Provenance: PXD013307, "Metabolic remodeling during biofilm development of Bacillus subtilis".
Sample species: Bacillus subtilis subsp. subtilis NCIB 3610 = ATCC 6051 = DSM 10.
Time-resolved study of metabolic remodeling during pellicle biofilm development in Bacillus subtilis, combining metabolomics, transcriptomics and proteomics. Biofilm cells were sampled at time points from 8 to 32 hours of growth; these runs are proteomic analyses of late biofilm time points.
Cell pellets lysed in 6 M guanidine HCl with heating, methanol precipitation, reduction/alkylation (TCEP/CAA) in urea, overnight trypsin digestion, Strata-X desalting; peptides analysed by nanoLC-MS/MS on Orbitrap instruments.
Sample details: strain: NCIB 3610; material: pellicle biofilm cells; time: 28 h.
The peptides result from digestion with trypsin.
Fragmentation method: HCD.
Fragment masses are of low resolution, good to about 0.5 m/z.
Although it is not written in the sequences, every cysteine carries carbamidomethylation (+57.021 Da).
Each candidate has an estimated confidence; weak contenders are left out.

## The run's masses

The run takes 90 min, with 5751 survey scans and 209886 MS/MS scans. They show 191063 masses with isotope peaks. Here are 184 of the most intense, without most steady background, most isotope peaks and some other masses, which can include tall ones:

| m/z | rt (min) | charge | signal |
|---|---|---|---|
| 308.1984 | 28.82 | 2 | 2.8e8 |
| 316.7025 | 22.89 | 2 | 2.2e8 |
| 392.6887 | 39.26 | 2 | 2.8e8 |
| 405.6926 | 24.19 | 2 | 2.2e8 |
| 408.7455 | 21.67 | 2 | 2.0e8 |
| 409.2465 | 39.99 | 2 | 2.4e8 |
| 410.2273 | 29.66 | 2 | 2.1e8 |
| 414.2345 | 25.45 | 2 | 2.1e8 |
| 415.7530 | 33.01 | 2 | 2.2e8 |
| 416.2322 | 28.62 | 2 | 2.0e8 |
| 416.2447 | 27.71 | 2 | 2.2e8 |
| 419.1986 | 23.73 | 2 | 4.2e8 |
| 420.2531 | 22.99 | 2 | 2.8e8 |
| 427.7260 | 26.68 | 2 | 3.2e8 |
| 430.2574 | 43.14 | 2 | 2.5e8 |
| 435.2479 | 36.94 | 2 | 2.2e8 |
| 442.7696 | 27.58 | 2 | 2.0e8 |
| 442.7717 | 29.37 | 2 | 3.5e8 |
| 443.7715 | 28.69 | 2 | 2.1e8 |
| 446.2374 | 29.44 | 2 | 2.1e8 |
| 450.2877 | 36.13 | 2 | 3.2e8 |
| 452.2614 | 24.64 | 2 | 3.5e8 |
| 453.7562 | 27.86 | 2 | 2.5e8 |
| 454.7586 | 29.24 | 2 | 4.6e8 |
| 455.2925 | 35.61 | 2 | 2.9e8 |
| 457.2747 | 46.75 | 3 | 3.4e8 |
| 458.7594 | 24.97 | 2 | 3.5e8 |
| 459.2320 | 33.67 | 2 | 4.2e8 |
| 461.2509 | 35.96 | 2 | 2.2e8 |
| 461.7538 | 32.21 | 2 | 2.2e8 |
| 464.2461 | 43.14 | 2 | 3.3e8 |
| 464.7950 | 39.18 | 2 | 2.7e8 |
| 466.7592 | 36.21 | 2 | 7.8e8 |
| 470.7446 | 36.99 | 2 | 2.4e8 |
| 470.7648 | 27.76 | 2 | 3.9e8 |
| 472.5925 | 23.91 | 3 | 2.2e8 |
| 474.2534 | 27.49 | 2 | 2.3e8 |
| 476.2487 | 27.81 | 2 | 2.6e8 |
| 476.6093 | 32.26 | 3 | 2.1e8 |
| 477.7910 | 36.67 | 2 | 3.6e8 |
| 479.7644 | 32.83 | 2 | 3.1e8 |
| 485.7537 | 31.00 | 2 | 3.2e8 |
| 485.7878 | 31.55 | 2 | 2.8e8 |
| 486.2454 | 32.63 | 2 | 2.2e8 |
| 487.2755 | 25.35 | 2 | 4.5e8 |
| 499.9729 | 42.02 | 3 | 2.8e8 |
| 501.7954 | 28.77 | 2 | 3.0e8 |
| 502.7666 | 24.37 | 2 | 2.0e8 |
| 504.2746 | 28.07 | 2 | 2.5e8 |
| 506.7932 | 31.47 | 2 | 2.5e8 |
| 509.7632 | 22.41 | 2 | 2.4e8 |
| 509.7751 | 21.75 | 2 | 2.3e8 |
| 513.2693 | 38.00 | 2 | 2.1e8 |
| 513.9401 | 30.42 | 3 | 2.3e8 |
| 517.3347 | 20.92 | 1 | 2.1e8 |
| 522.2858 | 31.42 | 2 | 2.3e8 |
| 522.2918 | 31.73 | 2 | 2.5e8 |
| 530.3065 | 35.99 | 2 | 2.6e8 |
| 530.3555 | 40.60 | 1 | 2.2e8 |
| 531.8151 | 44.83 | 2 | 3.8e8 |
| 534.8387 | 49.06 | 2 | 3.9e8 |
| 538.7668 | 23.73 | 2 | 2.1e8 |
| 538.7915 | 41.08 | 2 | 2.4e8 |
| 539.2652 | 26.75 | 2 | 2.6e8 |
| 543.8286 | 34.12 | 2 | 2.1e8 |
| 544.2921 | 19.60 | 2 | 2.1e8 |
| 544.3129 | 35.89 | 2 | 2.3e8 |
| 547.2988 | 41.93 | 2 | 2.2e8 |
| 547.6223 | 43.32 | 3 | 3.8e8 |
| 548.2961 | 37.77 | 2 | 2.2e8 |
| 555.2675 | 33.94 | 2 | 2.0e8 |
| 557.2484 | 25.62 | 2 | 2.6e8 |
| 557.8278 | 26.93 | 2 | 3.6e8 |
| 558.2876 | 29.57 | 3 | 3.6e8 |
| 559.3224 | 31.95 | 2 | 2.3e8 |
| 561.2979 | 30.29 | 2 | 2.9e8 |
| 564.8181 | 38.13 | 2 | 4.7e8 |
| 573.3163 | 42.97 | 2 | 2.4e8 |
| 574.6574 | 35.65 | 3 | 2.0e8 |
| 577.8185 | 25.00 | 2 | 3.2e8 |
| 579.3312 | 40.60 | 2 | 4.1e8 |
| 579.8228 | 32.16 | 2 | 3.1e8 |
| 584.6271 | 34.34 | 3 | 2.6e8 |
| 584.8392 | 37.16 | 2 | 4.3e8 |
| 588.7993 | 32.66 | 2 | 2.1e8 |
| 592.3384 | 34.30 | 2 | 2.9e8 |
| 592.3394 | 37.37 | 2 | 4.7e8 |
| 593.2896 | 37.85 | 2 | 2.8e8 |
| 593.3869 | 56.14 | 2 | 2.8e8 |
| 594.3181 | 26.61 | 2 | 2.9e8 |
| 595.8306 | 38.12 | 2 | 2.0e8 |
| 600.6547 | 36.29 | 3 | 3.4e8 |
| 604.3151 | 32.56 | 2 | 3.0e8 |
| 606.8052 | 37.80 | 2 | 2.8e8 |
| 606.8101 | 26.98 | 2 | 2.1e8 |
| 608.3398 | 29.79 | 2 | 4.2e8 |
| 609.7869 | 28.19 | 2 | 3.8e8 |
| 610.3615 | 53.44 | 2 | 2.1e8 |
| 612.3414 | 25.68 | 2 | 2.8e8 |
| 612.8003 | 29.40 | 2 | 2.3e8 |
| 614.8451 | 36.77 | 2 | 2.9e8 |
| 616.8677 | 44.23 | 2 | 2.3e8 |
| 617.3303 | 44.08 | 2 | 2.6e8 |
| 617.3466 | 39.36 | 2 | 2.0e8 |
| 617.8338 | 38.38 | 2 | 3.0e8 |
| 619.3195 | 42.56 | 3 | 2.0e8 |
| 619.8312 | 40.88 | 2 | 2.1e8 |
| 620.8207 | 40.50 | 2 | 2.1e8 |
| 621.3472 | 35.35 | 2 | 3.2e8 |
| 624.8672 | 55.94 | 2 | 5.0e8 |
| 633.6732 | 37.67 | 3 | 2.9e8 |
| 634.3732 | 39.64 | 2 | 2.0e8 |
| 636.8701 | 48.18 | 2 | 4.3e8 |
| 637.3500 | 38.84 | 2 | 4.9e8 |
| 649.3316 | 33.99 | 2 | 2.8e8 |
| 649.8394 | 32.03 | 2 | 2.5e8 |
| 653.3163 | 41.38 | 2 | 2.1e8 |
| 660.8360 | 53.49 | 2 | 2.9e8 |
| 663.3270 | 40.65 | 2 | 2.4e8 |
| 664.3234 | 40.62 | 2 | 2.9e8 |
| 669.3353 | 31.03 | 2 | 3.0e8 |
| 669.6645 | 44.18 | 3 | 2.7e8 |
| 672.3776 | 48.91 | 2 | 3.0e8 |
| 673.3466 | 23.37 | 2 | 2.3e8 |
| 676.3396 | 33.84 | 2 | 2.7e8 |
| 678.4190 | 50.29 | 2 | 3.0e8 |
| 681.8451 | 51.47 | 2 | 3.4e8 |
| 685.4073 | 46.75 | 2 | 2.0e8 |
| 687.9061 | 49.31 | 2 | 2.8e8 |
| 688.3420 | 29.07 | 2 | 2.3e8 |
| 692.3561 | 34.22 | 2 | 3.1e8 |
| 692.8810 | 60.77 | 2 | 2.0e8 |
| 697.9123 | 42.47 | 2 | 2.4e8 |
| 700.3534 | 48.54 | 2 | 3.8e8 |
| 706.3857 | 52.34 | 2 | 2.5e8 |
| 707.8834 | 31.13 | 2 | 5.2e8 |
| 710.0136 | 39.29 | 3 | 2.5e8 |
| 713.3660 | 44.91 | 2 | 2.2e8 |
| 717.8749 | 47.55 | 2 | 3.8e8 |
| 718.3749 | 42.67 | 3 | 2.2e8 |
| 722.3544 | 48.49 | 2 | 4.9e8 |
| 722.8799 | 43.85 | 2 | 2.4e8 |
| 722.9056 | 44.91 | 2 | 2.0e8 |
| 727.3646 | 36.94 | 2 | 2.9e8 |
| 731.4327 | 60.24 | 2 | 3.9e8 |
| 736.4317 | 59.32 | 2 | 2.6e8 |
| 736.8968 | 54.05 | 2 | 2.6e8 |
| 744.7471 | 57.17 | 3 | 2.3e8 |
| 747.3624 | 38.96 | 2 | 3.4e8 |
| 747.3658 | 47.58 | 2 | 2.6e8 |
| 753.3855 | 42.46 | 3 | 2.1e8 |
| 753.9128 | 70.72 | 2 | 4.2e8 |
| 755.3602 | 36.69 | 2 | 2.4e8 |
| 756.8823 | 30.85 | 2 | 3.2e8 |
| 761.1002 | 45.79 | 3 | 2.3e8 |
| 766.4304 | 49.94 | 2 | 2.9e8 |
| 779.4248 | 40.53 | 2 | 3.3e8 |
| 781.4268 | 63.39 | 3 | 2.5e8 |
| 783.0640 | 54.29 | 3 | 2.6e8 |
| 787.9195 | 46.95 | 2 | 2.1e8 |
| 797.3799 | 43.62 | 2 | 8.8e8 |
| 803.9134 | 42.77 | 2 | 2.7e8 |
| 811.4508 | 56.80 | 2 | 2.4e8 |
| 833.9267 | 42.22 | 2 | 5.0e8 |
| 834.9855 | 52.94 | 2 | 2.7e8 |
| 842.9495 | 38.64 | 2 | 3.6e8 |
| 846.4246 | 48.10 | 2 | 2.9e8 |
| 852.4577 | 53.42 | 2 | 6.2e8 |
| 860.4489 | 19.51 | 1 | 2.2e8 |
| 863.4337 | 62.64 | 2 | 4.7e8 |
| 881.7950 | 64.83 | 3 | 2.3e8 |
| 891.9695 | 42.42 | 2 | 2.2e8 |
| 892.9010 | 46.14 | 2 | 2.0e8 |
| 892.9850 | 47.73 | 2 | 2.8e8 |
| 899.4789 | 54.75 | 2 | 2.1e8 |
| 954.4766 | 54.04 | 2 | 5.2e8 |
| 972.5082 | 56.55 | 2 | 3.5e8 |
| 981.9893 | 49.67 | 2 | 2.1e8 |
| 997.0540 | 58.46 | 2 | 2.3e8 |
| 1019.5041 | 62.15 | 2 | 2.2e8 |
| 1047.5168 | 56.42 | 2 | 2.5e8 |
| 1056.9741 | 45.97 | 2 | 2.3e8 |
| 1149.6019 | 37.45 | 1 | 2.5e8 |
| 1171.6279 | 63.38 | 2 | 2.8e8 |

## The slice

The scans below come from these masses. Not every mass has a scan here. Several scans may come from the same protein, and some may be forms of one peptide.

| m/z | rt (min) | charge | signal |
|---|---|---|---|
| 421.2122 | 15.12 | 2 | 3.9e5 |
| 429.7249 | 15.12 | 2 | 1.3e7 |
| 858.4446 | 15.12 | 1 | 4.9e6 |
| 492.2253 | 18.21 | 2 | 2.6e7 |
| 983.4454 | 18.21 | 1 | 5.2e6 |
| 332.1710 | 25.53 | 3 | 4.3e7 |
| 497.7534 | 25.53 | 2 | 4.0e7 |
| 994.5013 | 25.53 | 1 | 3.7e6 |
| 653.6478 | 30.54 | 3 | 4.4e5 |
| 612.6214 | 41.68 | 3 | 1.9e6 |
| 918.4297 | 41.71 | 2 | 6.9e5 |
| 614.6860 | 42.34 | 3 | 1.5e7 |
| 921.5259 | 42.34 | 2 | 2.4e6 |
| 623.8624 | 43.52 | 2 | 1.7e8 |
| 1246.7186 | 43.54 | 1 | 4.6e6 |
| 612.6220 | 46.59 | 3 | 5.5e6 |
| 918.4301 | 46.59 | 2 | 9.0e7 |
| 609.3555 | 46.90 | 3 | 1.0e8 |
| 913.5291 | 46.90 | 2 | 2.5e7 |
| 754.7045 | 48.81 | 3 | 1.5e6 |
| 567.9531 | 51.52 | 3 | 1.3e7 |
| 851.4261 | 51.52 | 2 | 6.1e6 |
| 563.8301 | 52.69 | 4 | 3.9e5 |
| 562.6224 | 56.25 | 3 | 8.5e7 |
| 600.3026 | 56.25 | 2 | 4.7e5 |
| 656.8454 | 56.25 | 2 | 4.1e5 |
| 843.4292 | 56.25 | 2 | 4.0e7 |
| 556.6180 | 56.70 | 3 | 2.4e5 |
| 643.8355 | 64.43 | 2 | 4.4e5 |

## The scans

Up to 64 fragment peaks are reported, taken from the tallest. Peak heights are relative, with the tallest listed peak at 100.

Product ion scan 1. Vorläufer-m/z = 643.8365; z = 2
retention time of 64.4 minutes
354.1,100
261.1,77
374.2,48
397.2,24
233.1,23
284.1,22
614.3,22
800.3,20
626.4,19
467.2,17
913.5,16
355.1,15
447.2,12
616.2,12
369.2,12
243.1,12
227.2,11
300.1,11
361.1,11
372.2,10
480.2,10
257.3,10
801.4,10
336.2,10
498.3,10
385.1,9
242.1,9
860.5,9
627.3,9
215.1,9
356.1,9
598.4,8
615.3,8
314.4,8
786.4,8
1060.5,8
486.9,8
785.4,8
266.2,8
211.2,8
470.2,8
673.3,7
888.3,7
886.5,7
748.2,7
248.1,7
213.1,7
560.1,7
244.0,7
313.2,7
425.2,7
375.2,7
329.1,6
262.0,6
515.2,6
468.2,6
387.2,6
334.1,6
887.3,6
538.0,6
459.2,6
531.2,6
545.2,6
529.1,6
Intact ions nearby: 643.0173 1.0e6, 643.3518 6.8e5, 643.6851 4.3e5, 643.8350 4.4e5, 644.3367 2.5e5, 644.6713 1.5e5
Annotated peaks:
257.3	y2
354.1	y3
467.2	y4
614.3	y5
800.3	y6
913.5	y7
261.1	b2
374.2	b3
673.3	b5
336.2	y3-H2O
243.1	b2-H2O
233.1	a2
459.2	a4
355.1	y3+i
375.2	b3+i
468.2	y4+i
615.3	y5+i
801.4	y6+i
Leading candidate: MEILWFIPTH (0.99)
Protein: Alkanesulfonate monooxygenase (ssuD, P40402)

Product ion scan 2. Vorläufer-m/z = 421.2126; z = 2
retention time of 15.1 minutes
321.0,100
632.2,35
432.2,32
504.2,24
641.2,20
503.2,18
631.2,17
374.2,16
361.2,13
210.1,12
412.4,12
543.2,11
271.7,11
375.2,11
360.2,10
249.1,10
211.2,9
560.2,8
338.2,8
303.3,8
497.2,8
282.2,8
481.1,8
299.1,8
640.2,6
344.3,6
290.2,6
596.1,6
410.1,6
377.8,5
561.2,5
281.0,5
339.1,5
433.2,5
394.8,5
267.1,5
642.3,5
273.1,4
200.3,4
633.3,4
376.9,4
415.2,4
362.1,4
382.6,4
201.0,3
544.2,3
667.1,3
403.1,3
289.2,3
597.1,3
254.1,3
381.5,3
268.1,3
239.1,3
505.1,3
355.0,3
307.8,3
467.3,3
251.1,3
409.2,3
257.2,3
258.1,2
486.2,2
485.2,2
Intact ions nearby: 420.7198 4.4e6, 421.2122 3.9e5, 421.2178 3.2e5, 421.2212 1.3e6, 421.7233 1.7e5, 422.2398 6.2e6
Annotated peaks:
290.2	y2
361.2	y3
432.2	y4
560.2	y5
631.2	y6
282.2	b3
410.1	b4
543.2	y5-NH3
254.1	a3
412.4	p-H2O²⁺
362.1	y3+i
433.2	y4+i
544.2	y5-NH3+i
Leading candidate: [-17.0265]-QVAQAADR (0.99)
Protein: Alkanesulfonate monooxygenase (ssuD, P40402)

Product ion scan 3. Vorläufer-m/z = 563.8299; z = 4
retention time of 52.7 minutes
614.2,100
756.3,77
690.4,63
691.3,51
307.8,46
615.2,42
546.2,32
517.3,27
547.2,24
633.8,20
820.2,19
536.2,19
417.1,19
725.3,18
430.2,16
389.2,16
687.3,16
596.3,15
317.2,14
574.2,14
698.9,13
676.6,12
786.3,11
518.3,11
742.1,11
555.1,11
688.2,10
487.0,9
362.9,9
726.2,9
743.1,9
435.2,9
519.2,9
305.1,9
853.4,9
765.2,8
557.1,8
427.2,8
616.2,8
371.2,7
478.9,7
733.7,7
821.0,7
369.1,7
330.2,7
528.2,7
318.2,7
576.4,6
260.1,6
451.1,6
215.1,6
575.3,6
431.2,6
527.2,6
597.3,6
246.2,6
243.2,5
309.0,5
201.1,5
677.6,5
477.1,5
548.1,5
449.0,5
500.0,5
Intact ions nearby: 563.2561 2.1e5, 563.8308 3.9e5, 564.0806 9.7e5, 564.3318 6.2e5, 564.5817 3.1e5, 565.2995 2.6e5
Annotated peaks:
246.2	y2
317.2	y3
430.2	y4
517.3	y5
614.2	y6
307.8	y6²⁺
733.7	y14²⁺
427.2	b3
574.2	b4
687.3	b5
786.3	b6
633.8	b11²⁺
690.4	b12²⁺
756.3	b13²⁺
820.2	b14²⁺
201.1	a2
557.1	b9²⁺ or b4-NH3
596.3	y6-H2O or b10-H2O²⁺
431.2	y4+i
518.3	y5+i
575.3	b4+i
615.2	y6+i
Leading candidate: DLK[+70.0419]FLVAVRPGLMQPSLAAR (0.75)
Protein: Alkanesulfonate monooxygenase (ssuD, P40402), if the peptide is right

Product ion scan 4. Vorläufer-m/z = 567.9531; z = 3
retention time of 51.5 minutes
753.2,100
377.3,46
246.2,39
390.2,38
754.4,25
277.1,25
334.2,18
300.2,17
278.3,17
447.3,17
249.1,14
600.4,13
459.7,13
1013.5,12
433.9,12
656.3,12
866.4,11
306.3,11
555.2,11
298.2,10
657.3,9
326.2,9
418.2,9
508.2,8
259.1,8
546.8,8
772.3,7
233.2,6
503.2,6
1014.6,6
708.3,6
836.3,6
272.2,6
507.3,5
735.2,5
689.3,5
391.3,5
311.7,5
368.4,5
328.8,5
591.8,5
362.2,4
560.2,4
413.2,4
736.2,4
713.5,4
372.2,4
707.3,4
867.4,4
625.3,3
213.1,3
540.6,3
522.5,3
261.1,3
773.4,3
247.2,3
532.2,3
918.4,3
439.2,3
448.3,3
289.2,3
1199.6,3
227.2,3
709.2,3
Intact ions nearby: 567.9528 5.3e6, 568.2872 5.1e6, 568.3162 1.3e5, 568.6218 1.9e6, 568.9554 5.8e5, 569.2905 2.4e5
Annotated peaks:
246.2	y2
418.2	y4
555.2	y5
656.3	y6
328.8	y6²⁺
753.2	y7
377.3	y7²⁺
866.4	y8
433.9	y8²⁺
1013.5	y9
507.3	y9²⁺
1199.6	y10
600.4	y10²⁺
713.5	y12²⁺
277.1	b2
390.2	b3
503.2	b4
689.3	b5
836.3	b6
259.1	b2-H2O
372.2	b3-H2O
249.1	a2
362.2	a3
391.3	b3+i
754.4	y7+i
867.4	y8+i
1014.6	y9+i
Leading candidate: M[+15.9949]EILWFIPTHGDAR (0.99)
Protein: Alkanesulfonate monooxygenase (ssuD, P40402)

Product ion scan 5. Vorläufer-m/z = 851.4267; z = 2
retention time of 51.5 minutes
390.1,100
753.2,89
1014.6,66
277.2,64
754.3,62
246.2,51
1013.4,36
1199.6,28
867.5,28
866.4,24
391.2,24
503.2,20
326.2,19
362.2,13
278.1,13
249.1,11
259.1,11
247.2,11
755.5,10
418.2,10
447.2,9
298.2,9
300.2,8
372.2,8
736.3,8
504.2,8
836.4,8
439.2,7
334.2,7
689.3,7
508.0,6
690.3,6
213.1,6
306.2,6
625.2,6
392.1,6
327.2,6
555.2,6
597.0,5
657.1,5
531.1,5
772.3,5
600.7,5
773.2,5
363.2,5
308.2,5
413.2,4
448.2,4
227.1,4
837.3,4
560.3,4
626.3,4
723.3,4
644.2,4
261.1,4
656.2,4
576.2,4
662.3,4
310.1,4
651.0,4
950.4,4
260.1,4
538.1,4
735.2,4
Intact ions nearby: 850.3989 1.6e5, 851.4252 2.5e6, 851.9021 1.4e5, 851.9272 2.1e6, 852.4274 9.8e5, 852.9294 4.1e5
Same neutral mass as scan 4, at another charge and at about the same time. Shared peaks include that scan's y2, y4, y5, y6, y7, y8, y9 and y10.
Annotated peaks:
246.2	y2
418.2	y4
555.2	y5
656.2	y6
753.2	y7
866.4	y8
1013.4	y9
1199.6	y10
277.2	b2
390.1	b3
503.2	b4
689.3	b5
836.4	b6
538.1	y5-NH3
735.2	y7-H2O
736.3	y7-NH3
259.1	b2-H2O
372.2	b3-H2O
249.1	a2
362.2	a3
391.2	b3+i
504.2	b4+i
837.3	b6+i
Leading candidate: M[+15.9949]EILWFIPTHGDAR (0.99)
Protein: Alkanesulfonate monooxygenase (ssuD, P40402)

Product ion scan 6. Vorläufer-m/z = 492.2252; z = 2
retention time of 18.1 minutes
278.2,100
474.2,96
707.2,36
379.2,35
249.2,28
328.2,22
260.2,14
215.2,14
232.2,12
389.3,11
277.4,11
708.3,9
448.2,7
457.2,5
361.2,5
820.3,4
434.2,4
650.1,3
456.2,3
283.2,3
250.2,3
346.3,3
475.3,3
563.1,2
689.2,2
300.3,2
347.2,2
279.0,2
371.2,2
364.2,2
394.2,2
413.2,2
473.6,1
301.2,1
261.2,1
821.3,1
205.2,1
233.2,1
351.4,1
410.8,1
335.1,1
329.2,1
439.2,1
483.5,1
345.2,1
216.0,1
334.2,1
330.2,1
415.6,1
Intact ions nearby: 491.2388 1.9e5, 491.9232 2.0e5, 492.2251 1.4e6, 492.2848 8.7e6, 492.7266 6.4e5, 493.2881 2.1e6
Annotated peaks:
232.2	y2
434.2	y4
563.1	y5
650.1	y6
707.2	y7
820.3	y8
689.2	y7-H2O
249.2	a2
708.3	y7+i
821.3	y8+i
Leading candidate: YLGSESDGR (0.99)
Protein: Alkanesulfonate monooxygenase (ssuD, P40402)

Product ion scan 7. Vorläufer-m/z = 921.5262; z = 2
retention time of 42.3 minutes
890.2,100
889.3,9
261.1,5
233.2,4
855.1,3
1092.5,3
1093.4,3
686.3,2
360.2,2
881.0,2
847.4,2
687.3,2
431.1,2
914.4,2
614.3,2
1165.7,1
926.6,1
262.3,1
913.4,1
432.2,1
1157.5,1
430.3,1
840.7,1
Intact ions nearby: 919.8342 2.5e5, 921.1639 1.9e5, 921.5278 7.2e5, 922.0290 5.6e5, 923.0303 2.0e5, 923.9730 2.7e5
Annotated peaks:
430.3	y4
614.3	y6
889.3	y8
261.1	b2
360.2	b3
686.3	b6
233.2	a2
Leading candidate: FLVAVRPGLM[+15.9949]QPSLAAR (0.90)
Protein: Alkanesulfonate monooxygenase (ssuD, P40402)

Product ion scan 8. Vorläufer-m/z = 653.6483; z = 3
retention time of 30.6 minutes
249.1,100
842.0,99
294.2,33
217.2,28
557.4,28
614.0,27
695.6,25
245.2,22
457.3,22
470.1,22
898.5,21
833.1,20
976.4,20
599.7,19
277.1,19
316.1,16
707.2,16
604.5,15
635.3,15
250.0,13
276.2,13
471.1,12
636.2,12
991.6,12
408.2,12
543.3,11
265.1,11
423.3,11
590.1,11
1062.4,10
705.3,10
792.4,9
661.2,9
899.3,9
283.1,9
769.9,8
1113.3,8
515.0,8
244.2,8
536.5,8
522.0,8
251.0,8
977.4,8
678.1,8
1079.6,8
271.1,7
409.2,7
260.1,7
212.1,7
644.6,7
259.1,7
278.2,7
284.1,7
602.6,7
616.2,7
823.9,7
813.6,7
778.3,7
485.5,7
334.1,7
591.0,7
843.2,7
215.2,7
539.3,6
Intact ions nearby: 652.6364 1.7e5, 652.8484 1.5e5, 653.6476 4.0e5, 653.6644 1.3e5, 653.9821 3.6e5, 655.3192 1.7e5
Annotated peaks:
294.2	y2
457.3	y3
707.2	y5
604.5	y10²⁺
705.3	y12²⁺
769.9	y13²⁺
813.6	y14²⁺
842.0	y15²⁺
277.1	b2
334.1	b3
695.6	b13²⁺
276.2	y2-H2O
259.1	b2-H2O
316.1	b3-H2O
249.1	a2
Leading candidate: YLGSESDGRTADHLYFK (0.99)
Protein: Alkanesulfonate monooxygenase (ssuD, P40402)

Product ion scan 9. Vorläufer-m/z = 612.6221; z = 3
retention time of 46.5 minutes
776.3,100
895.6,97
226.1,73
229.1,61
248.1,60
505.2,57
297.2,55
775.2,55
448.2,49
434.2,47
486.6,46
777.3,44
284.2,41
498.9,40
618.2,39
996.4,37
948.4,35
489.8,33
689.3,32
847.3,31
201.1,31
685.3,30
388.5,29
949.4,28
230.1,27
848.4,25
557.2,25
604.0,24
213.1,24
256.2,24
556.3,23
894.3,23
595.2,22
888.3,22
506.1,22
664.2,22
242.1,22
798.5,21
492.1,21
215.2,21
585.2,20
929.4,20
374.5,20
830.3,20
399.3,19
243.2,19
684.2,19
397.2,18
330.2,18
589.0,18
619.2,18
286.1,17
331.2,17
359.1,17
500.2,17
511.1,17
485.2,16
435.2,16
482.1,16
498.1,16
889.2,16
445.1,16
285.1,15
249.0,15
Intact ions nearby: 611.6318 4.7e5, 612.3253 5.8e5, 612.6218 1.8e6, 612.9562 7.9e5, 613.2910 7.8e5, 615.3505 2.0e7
Annotated peaks:
248.1	y2
434.2	y4
505.2	y5
618.2	y6
689.3	y7
776.3	y8
847.3	y9
948.4	y10
492.1	b4
589.0	b5
775.2	b6
888.3	b7
830.3	y9-NH3
359.1	y3-H2O or b3-H2O
435.2	y4+i
506.1	y5+i
619.2	y6+i
777.3	y8+i
889.2	b7+i
Leading candidate: SCEDPWLTASALAGETK (0.99)
Protein: Alkanesulfonate monooxygenase (ssuD, P40402)

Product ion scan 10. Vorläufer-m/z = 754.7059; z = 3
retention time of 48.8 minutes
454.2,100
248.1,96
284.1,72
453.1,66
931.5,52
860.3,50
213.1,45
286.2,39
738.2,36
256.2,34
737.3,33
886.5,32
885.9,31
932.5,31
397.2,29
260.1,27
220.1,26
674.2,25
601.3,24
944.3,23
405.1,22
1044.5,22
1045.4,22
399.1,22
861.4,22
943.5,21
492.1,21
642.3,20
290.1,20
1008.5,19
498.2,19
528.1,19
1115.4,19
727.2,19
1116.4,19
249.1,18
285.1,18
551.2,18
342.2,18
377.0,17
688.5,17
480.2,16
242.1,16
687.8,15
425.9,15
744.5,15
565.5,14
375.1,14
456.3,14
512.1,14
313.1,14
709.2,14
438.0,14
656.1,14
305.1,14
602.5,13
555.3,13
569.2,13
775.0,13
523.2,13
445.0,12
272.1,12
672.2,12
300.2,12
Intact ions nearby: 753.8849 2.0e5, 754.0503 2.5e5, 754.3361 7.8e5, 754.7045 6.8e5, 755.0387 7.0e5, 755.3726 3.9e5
Annotated peaks:
260.1	y2
375.1	y3
674.2	y5
860.3	y7
931.5	y8
1044.5	y9
1115.4	y10
687.8	y13²⁺
744.5	y14²⁺
885.9	y16²⁺
943.5	y17²⁺
248.1	b2
377.0	b3
492.1	b4
775.0	b6
944.3	b17²⁺
242.1	y2-H2O
555.3	y4-H2O
861.4	y7+i
932.5	y8+i
Leading candidate: SCEDPWLTASALAGETK[+70.0419]DLK (0.25)
Protein: Alkanesulfonate monooxygenase (ssuD, P40402), if the peptide is right

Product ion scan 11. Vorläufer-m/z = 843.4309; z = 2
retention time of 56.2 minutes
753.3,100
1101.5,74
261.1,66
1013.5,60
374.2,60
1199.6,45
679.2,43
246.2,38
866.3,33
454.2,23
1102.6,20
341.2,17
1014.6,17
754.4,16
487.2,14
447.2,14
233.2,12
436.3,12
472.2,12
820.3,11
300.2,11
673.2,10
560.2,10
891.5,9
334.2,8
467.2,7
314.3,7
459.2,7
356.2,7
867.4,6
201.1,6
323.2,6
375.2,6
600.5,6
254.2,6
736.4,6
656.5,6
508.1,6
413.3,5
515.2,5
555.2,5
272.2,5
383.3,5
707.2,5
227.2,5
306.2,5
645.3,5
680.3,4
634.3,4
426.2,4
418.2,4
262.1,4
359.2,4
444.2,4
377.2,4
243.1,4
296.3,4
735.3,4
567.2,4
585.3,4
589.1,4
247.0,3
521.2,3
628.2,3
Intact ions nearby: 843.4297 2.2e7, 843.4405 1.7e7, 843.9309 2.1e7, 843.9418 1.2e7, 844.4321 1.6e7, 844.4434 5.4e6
Relative to scan 4, the neutral mass is about 15.99 Da lighter. Recurring here: scan 4's y2, y4, y5, y7, y7²⁺, y8, y9 and y10. Moved by the same mass: scan 4's b2 to 261.1, b3 to 374.2, b4 to 487.2, b5 to 673.2, b6 to 820.3.
Annotated peaks:
246.2	y2
418.2	y4
555.2	y5
753.3	y7
377.2	y7²⁺
866.3	y8
1013.5	y9
1199.6	y10
261.1	b2
374.2	b3
487.2	b4
673.2	b5
820.3	b6
735.3	y7-H2O
243.1	b2-H2O
356.2	b3-H2O
233.2	a2
459.2	a4
645.3	a5
375.2	b3+i
754.4	y7+i
867.4	y8+i
1014.6	y9+i
Leading candidate: MEILWFIPTHGDAR (0.99)
Protein: Alkanesulfonate monooxygenase (ssuD, P40402)

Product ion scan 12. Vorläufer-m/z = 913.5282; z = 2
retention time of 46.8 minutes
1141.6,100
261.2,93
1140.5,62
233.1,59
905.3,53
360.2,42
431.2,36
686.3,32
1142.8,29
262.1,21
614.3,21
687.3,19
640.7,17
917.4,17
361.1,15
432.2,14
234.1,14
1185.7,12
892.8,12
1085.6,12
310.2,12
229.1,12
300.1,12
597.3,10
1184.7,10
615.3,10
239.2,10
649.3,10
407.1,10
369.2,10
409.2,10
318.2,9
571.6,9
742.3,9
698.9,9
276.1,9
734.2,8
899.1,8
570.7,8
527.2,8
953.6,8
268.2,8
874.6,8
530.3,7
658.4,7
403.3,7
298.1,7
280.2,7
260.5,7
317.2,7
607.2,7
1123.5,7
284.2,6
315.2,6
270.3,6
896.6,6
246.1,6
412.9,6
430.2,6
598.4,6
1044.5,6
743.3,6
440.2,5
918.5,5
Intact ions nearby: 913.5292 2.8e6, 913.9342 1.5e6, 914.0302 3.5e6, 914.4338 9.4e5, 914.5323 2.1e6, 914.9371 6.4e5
Against scan 7, the neutral mass is about 16.00 Da lighter. Recurring here: scan 7's b2, b3, b6, y4 and y6.
Annotated peaks:
246.1	y2
317.2	y3
430.2	y4
614.3	y6
742.3	y7
1140.5	y11
570.7	y11²⁺
649.3	y12²⁺
734.2	y14²⁺
261.2	b2
360.2	b3
431.2	b4
530.3	b5
686.3	b6
953.6	b9
229.1	y2-NH3
300.1	y3-NH3
597.3	y6-NH3
1123.5	y11-NH3
233.1	a2
403.3	a4
658.4	a6
1184.7	a11
905.3	p-NH3²⁺
361.1	b3+i
432.2	b4+i
615.3	y6+i
743.3	y7+i
Leading candidate: FLVAVRPGLMQPSLAAR (0.99)
Protein: Alkanesulfonate monooxygenase (ssuD, P40402)

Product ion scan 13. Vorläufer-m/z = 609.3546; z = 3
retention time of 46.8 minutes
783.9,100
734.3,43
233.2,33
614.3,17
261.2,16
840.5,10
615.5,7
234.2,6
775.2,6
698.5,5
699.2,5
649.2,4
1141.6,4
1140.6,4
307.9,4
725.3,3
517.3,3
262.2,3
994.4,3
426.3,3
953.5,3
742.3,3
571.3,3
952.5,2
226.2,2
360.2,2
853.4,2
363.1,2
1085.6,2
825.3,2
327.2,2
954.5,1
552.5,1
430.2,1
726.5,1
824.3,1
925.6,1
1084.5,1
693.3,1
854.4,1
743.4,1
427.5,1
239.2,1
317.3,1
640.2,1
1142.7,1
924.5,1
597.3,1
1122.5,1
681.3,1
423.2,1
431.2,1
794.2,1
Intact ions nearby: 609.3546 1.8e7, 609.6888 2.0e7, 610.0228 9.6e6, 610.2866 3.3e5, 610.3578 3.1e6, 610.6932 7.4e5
Same neutral mass as scan 12, at another charge and at about the same time. Shared peaks include that scan's b2, b9, y6, y7, y11, y12²⁺ and y14²⁺.
Annotated peaks:
517.3	y5
614.3	y6
742.3	y7
1140.6	y11
571.3	y11²⁺
649.2	y12²⁺
698.5	y13²⁺
734.3	y14²⁺
783.9	y15²⁺
261.2	b2
840.5	b8
953.5	b9
233.2	a2
615.5	y6+i
743.4	y7+i
954.5	b9+i
Leading candidate: FLVAVRPGLMQPSLAAR (0.99)
Protein: Alkanesulfonate monooxygenase (ssuD, P40402)

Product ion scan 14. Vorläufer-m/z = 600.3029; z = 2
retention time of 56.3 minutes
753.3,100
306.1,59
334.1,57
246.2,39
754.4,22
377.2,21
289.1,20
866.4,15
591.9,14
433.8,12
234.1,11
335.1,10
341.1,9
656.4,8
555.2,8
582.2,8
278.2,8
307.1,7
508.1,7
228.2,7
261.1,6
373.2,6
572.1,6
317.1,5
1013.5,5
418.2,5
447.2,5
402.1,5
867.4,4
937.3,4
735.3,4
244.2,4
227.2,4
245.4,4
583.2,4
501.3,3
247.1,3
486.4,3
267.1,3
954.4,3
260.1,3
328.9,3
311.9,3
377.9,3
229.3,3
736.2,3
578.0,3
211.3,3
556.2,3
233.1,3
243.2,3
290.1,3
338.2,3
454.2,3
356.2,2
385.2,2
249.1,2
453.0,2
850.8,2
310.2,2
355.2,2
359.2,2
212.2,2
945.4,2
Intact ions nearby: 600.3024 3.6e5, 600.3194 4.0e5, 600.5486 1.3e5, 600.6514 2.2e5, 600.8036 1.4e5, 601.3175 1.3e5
Relative to scan 11, this peptide measures about 486.26 Da lighter. The two peak together, so the shorter may have broken off the longer in the ion source. Recurring here: that scan's y2, y4, y5, y7, y7²⁺, y8 and y9. Moved by the same mass: scan 11's b6 to 334.1 (b2 here).
Annotated peaks:
246.2	y2
418.2	y4
555.2	y5
656.4	y6
753.3	y7
377.2	y7²⁺
866.4	y8
433.8	y8²⁺
1013.5	y9
334.1	b2
447.2	b3
954.4	b8
735.3	y7-H2O
306.1	a2
556.2	y5+i
754.4	y7+i
867.4	y8+i
Leading candidate: WFIPTHGDAR (0.99)
Protein: Alkanesulfonate monooxygenase (ssuD, P40402)

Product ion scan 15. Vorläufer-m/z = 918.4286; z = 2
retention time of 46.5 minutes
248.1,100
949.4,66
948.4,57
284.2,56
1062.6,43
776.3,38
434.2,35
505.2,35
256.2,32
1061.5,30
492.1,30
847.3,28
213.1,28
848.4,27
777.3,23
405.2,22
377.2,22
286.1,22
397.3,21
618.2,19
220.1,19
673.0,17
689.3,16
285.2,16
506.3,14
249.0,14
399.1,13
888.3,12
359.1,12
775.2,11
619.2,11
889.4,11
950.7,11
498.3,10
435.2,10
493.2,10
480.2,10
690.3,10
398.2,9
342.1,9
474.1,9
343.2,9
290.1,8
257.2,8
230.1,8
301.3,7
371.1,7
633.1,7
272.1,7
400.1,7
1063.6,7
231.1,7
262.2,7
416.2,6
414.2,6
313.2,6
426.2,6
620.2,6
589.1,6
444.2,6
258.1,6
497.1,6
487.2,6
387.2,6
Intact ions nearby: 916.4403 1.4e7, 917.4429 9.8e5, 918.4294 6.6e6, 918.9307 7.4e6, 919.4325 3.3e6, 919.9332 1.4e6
Same neutral mass as scan 9, at another charge and at about the same time. Shared peaks include scan 9's y2, y4, y5, y6, y7, y8, y9 and y10.
Annotated peaks:
248.1	y2
377.2	y3
434.2	y4
505.2	y5
618.2	y6
689.3	y7
776.3	y8
847.3	y9
948.4	y10
1061.5	y11
673.0	y13²⁺
492.1	b4
589.1	b5
775.2	b6
888.3	b7
416.2	y4-H2O
487.2	y5-H2O
474.1	b4-H2O
220.1	a2
359.1	y3-H2O or b3-H2O
435.2	y4+i
493.2	b4+i
506.3	y5+i
690.3	y7+i
777.3	y8+i
Leading candidate: SCEDPWLTASALAGETK (0.95)
Protein: Alkanesulfonate monooxygenase (ssuD, P40402)

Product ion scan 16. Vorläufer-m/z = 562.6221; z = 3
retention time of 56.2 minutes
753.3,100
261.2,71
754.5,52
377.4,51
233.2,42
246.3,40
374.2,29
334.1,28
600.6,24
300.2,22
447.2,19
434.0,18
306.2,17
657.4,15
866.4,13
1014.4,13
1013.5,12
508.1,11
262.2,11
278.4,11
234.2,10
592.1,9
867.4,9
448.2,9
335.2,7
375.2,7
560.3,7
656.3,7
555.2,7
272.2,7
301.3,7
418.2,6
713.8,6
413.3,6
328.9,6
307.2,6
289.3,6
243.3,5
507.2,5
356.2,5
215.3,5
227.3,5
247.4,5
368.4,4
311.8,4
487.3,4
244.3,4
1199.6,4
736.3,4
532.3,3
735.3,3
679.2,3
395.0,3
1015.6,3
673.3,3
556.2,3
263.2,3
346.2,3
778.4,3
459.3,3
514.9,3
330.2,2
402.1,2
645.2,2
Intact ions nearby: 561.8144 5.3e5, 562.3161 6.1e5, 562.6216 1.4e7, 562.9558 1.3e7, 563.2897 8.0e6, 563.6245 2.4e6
Same neutral mass as scan 11, in a different charge state and at about the same time. Recurring here: that scan's y2, y4, y5, y7, y7²⁺, y8, y9 and y10.
Annotated peaks:
246.3	y2
418.2	y4
555.2	y5
278.4	y5²⁺
656.3	y6
753.3	y7
377.4	y7²⁺
866.4	y8
434.0	y8²⁺
1013.5	y9
1199.6	y10
600.6	y10²⁺
261.2	b2
374.2	b3
487.3	b4
673.3	b5
356.2	b3-H2O
233.2	a2
346.2	a3
375.2	b3+i
556.2	y5+i
754.5	y7+i
867.4	y8+i
Leading candidate: MEILWFIPTHGDAR (0.99)
Protein: Alkanesulfonate monooxygenase (ssuD, P40402)

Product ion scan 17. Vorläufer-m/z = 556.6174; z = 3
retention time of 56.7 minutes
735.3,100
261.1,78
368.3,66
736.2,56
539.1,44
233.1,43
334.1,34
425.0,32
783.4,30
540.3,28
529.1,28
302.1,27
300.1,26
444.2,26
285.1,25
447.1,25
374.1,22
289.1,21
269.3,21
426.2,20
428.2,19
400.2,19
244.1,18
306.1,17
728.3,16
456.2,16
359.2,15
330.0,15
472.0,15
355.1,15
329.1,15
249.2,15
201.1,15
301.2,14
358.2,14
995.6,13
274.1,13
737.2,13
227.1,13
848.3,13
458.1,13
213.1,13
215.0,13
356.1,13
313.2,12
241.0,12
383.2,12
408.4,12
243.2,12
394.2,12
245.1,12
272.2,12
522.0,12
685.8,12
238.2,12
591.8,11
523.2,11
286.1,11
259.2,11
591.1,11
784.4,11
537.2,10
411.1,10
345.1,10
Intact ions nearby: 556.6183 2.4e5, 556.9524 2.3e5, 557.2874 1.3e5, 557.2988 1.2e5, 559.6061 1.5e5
Against scan 16, the neutral mass is about 18.01 Da lighter. Shared peaks include scan 16's b2 and b3. Shifted by that mass, divided by the ion's charge: that scan's y4 to 400.2, y5 to 537.2, y5²⁺ to 269.3, y7 to 735.3, y7²⁺ to 368.3.
Annotated peaks:
400.2	y4
537.2	y5
269.3	y5²⁺
735.3	y7
368.3	y7²⁺
848.3	y8
425.0	y8²⁺
995.6	y9
261.1	b2
374.1	b3
383.2	y4-NH3
243.2	b2-H2O
233.1	a2
736.2	y7+i
Leading candidate: MEILWFIPTHGD[-18.0106]AR (0.85)
Protein: Alkanesulfonate monooxygenase (ssuD, P40402)

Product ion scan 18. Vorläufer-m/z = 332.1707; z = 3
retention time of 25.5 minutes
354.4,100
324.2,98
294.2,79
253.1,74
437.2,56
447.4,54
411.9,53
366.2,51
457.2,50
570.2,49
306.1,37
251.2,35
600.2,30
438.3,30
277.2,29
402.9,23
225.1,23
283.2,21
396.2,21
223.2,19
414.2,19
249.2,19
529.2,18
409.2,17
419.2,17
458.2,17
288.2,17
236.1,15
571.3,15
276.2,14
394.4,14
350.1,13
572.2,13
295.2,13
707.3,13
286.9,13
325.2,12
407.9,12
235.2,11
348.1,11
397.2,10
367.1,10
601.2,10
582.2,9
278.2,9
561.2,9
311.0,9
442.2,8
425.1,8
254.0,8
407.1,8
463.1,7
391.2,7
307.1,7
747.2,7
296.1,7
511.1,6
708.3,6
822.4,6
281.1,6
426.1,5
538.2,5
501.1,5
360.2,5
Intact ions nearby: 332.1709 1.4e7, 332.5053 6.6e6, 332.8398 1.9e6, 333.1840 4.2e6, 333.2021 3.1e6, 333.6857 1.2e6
Compared with scan 8, the neutral mass is about 964.43 Da lighter. Recurring here: that scan's y2, y3 and y5.
Annotated peaks:
294.2	y2
457.2	y3
570.2	y4
707.3	y5
354.4	y5²⁺
822.4	y6
411.9	y6²⁺
447.4	y7²⁺
288.2	b3
425.1	b4
538.2	b5
276.2	y2-H2O
407.1	b4-H2O
458.2	y3+i
571.3	y4+i
708.3	y5+i
Leading candidate: TADHLYFK (0.99)
Protein: Alkanesulfonate monooxygenase (ssuD, P40402)

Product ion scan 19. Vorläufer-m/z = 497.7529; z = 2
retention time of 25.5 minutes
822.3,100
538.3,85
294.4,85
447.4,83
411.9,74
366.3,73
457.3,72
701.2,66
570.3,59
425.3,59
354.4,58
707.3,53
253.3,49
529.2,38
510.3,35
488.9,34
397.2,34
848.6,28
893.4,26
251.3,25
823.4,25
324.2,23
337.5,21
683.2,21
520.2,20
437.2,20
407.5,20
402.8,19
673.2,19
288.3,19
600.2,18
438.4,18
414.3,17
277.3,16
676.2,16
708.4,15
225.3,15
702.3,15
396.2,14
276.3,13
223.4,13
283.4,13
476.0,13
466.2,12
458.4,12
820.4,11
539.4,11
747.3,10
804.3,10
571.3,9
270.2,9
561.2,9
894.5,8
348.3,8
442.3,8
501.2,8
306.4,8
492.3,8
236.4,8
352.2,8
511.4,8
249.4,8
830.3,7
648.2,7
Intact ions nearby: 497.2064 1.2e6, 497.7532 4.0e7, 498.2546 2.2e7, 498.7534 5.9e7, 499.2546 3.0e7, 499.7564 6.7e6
The same neutral mass as scan 18, at another charge and at about the same time. The peaks in common include scan 18's b5, y3, y4, y5, y5²⁺, y6, y6²⁺ and y7²⁺.
Annotated peaks:
457.3	y3
570.3	y4
707.3	y5
354.4	y5²⁺
822.3	y6
411.9	y6²⁺
893.4	y7
447.4	y7²⁺
538.3	b5
701.2	b6
270.2	b3-H2O
520.2	b5-H2O
683.2	b6-H2O
830.3	b7-H2O
488.9	p-H2O²⁺
458.4	y3+i
539.4	b5+i
571.3	y4+i
702.3	b6+i
708.4	y5+i
823.4	y6+i
894.5	y7+i
Leading candidate: TADHLYFK (0.99)
Protein: Alkanesulfonate monooxygenase (ssuD, P40402)

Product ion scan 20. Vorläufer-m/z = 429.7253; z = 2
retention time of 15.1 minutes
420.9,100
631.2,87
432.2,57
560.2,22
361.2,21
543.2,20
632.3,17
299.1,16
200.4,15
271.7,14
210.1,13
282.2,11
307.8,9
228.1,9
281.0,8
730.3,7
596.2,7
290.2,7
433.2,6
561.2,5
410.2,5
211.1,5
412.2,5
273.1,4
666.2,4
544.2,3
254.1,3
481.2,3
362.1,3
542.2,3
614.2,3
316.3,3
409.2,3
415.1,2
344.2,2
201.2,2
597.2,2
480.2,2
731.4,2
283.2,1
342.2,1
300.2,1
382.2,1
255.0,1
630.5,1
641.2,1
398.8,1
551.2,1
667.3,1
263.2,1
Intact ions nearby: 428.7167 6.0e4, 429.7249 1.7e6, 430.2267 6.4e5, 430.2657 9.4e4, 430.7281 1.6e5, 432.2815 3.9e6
Relative to scan 2, this peptide measures about 17.03 Da heavier. The peaks in common include that scan's y2, y3, y4, y5 and y6. Shifted by that mass: scan 2's b3 to 299.1.
Annotated peaks:
290.2	y2
361.2	y3
432.2	y4
560.2	y5
631.2	y6
316.3	y6²⁺
730.3	y7
228.1	b2
299.1	b3
273.1	y2-NH3
344.2	y3-NH3
415.1	y4-NH3
542.2	y5-H2O
543.2	y5-NH3
271.7	y5-H2O²⁺
614.2	y6-NH3
210.1	b2-H2O
282.2	b3-NH3
409.2	b4-H2O
410.2	b4-NH3
481.2	b5-NH3
666.2	b7-H2O
281.0	b3-H2O or y5²⁺
420.9	p-H2O²⁺
362.1	y3+i
433.2	y4+i
544.2	y5-NH3+i
561.2	y5+i
632.3	y6+i
731.4	y7+i
Leading candidate: QVAQAADR (0.99)
Protein: Alkanesulfonate monooxygenase (ssuD, P40402)

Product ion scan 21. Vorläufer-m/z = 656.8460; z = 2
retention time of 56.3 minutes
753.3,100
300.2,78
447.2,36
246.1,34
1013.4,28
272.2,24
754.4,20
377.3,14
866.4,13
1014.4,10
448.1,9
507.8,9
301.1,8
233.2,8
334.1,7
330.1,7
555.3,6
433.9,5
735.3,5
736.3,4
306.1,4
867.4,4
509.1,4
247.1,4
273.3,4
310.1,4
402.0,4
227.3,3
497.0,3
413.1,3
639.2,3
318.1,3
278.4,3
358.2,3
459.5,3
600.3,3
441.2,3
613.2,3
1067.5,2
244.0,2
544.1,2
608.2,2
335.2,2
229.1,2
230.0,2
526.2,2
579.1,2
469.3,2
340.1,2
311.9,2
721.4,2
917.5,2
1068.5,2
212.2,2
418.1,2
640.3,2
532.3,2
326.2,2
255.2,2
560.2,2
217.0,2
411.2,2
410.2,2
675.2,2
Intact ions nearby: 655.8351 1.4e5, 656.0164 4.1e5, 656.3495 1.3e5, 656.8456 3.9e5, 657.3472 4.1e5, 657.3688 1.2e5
Against scan 14, the neutral mass is about 113.09 Da heavier. The two peak together, so the shorter may have broken off the longer in the ion source. Shared peaks include scan 14's y2, y4, y5, y7, y7²⁺, y8 and y9. Moved by the same mass: that scan's b2 to 447.2 (b3 here), b8 to 1067.5 (b9 here).
Annotated peaks:
246.1	y2
418.1	y4
555.3	y5
753.3	y7
377.3	y7²⁺
866.4	y8
1013.4	y9
600.3	y10²⁺
300.2	b2
447.2	b3
1067.5	b9
229.1	y2-NH3
735.3	y7-H2O
272.2	a2
532.3	a4
448.1	b3+i
754.4	y7+i
1014.4	y9+i
1068.5	b9+i
Leading candidate: LWFIPTHGDAR (0.99)
Protein: Alkanesulfonate monooxygenase (ssuD, P40402)

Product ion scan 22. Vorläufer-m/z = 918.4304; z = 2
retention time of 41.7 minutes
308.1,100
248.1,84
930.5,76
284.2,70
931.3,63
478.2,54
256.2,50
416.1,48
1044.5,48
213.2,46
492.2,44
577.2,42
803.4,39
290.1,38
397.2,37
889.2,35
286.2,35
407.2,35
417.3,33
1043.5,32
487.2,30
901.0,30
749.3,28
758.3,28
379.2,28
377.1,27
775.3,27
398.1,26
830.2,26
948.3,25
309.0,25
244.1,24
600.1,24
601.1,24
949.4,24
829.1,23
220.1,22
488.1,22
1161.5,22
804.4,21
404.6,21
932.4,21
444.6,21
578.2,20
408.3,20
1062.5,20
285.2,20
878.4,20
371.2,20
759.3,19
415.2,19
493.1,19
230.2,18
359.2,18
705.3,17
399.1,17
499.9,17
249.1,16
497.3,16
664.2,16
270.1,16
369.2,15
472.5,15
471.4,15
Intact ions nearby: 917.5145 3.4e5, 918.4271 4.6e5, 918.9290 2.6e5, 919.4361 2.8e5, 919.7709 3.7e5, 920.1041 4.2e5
Same neutral mass as scan 9, in a different charge state, but 5 min earlier. The peaks in common include scan 9's b4, b6 and y10.
Annotated peaks:
948.3	y10
492.2	b4
775.3	b6
220.1	a2
230.2	b2-H2O or y2-H2O
248.1	b2 or y2
359.2	b3-H2O or y3-H2O
377.1	b3 or y3
493.1	b4+i
Leading candidate: SCEDPWLTASALAGETK (0.90)
Protein: Alkanesulfonate monooxygenase (ssuD, P40402)

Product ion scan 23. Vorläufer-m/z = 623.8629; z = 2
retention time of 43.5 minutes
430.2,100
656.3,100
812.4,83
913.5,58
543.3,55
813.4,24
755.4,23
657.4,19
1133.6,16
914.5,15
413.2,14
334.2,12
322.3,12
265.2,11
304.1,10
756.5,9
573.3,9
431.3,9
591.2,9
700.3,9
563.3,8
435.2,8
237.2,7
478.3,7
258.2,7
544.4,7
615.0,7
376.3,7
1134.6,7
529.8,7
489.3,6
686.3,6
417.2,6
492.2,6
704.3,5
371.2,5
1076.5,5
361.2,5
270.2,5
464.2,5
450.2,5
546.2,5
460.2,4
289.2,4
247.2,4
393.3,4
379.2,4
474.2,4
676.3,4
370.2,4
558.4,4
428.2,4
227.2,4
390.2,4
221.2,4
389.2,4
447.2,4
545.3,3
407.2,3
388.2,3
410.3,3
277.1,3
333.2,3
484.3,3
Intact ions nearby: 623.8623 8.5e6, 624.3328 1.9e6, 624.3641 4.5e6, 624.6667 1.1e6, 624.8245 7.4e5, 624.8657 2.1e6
Annotated peaks:
333.2	y3
430.2	y4
543.3	y5
656.3	y6
755.4	y7
812.4	y8
913.5	y9
1076.5	y10
1133.6	y11
334.2	b3
435.2	b4
492.2	b5
591.2	b6
704.3	b7
914.5	b9
413.2	y4-NH3
417.2	b4-H2O
474.2	b5-H2O
573.3	b6-H2O
686.3	b7-H2O
407.2	a4
464.2	a5
563.3	a6
615.0	p-H2O²⁺
431.3	y4+i
544.4	y5+i
657.4	y6+i
756.5	y7+i
813.4	y8+i
1134.6	y11+i
Leading candidate: LGYTGVLLPTGR (0.99)
Protein: Alkanesulfonate monooxygenase (ssuD, P40402)

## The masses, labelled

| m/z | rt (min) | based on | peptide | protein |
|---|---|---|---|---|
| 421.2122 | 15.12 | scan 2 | [-17.0265]-QVAQAADR | ssuD |
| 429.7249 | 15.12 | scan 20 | QVAQAADR | ssuD |
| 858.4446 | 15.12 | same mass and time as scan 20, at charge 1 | QVAQAADR | ssuD |
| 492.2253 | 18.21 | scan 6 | YLGSESDGR | ssuD |
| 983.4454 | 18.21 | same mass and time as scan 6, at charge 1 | YLGSESDGR | ssuD |
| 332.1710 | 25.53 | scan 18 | TADHLYFK | ssuD |
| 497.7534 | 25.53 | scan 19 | TADHLYFK | ssuD |
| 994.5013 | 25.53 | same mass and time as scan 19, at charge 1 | TADHLYFK | ssuD |
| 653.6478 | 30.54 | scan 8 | YLGSESDGRTADHLYFK | ssuD |
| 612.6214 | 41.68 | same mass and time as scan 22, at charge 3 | SCEDPWLTASALAGETK | ssuD |
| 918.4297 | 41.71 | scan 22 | SCEDPWLTASALAGETK | ssuD |
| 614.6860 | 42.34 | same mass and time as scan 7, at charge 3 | FLVAVRPGLM[+15.9949]QPSLAAR | ssuD |
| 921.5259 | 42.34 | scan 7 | FLVAVRPGLM[+15.9949]QPSLAAR | ssuD |
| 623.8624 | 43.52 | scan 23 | LGYTGVLLPTGR | ssuD |
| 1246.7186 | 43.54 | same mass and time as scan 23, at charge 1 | LGYTGVLLPTGR | ssuD |
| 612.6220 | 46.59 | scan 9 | SCEDPWLTASALAGETK | ssuD |
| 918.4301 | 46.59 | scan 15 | SCEDPWLTASALAGETK | ssuD |
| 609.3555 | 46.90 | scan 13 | FLVAVRPGLMQPSLAAR | ssuD |
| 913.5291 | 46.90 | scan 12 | FLVAVRPGLMQPSLAAR | ssuD |
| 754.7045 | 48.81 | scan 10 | SCEDPWLTASALAGETK[+70.0419]DLK (only a guess) | ssuD, if the peptide is right |
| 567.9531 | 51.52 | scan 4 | M[+15.9949]EILWFIPTHGDAR | ssuD |
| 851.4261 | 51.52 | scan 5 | M[+15.9949]EILWFIPTHGDAR | ssuD |
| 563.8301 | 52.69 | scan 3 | DLK[+70.0419]FLVAVRPGLMQPSLAAR (uncertain) | ssuD, if the peptide is right |
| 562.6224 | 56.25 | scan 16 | MEILWFIPTHGDAR | ssuD |
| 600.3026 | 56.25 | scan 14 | WFIPTHGDAR | ssuD |
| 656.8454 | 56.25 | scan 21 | LWFIPTHGDAR | ssuD |
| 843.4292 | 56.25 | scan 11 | MEILWFIPTHGDAR | ssuD |
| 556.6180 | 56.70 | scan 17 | MEILWFIPTHGD[-18.0106]AR | ssuD |
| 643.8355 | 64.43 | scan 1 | MEILWFIPTH | ssuD |

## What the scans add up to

- Scans 1, 2, 4, 5, 6, 7, 8, 9, 11, 12, 13, 14, 15, 16, 17, 18, 19, 20, 21, 22 and 23: 11 peptides of Alkanesulfonate monooxygenase (ssuD, P40402). These scans cover residues 1-68 and 72-88 of its 376 residues. Scans 3 and 10 may belong here too.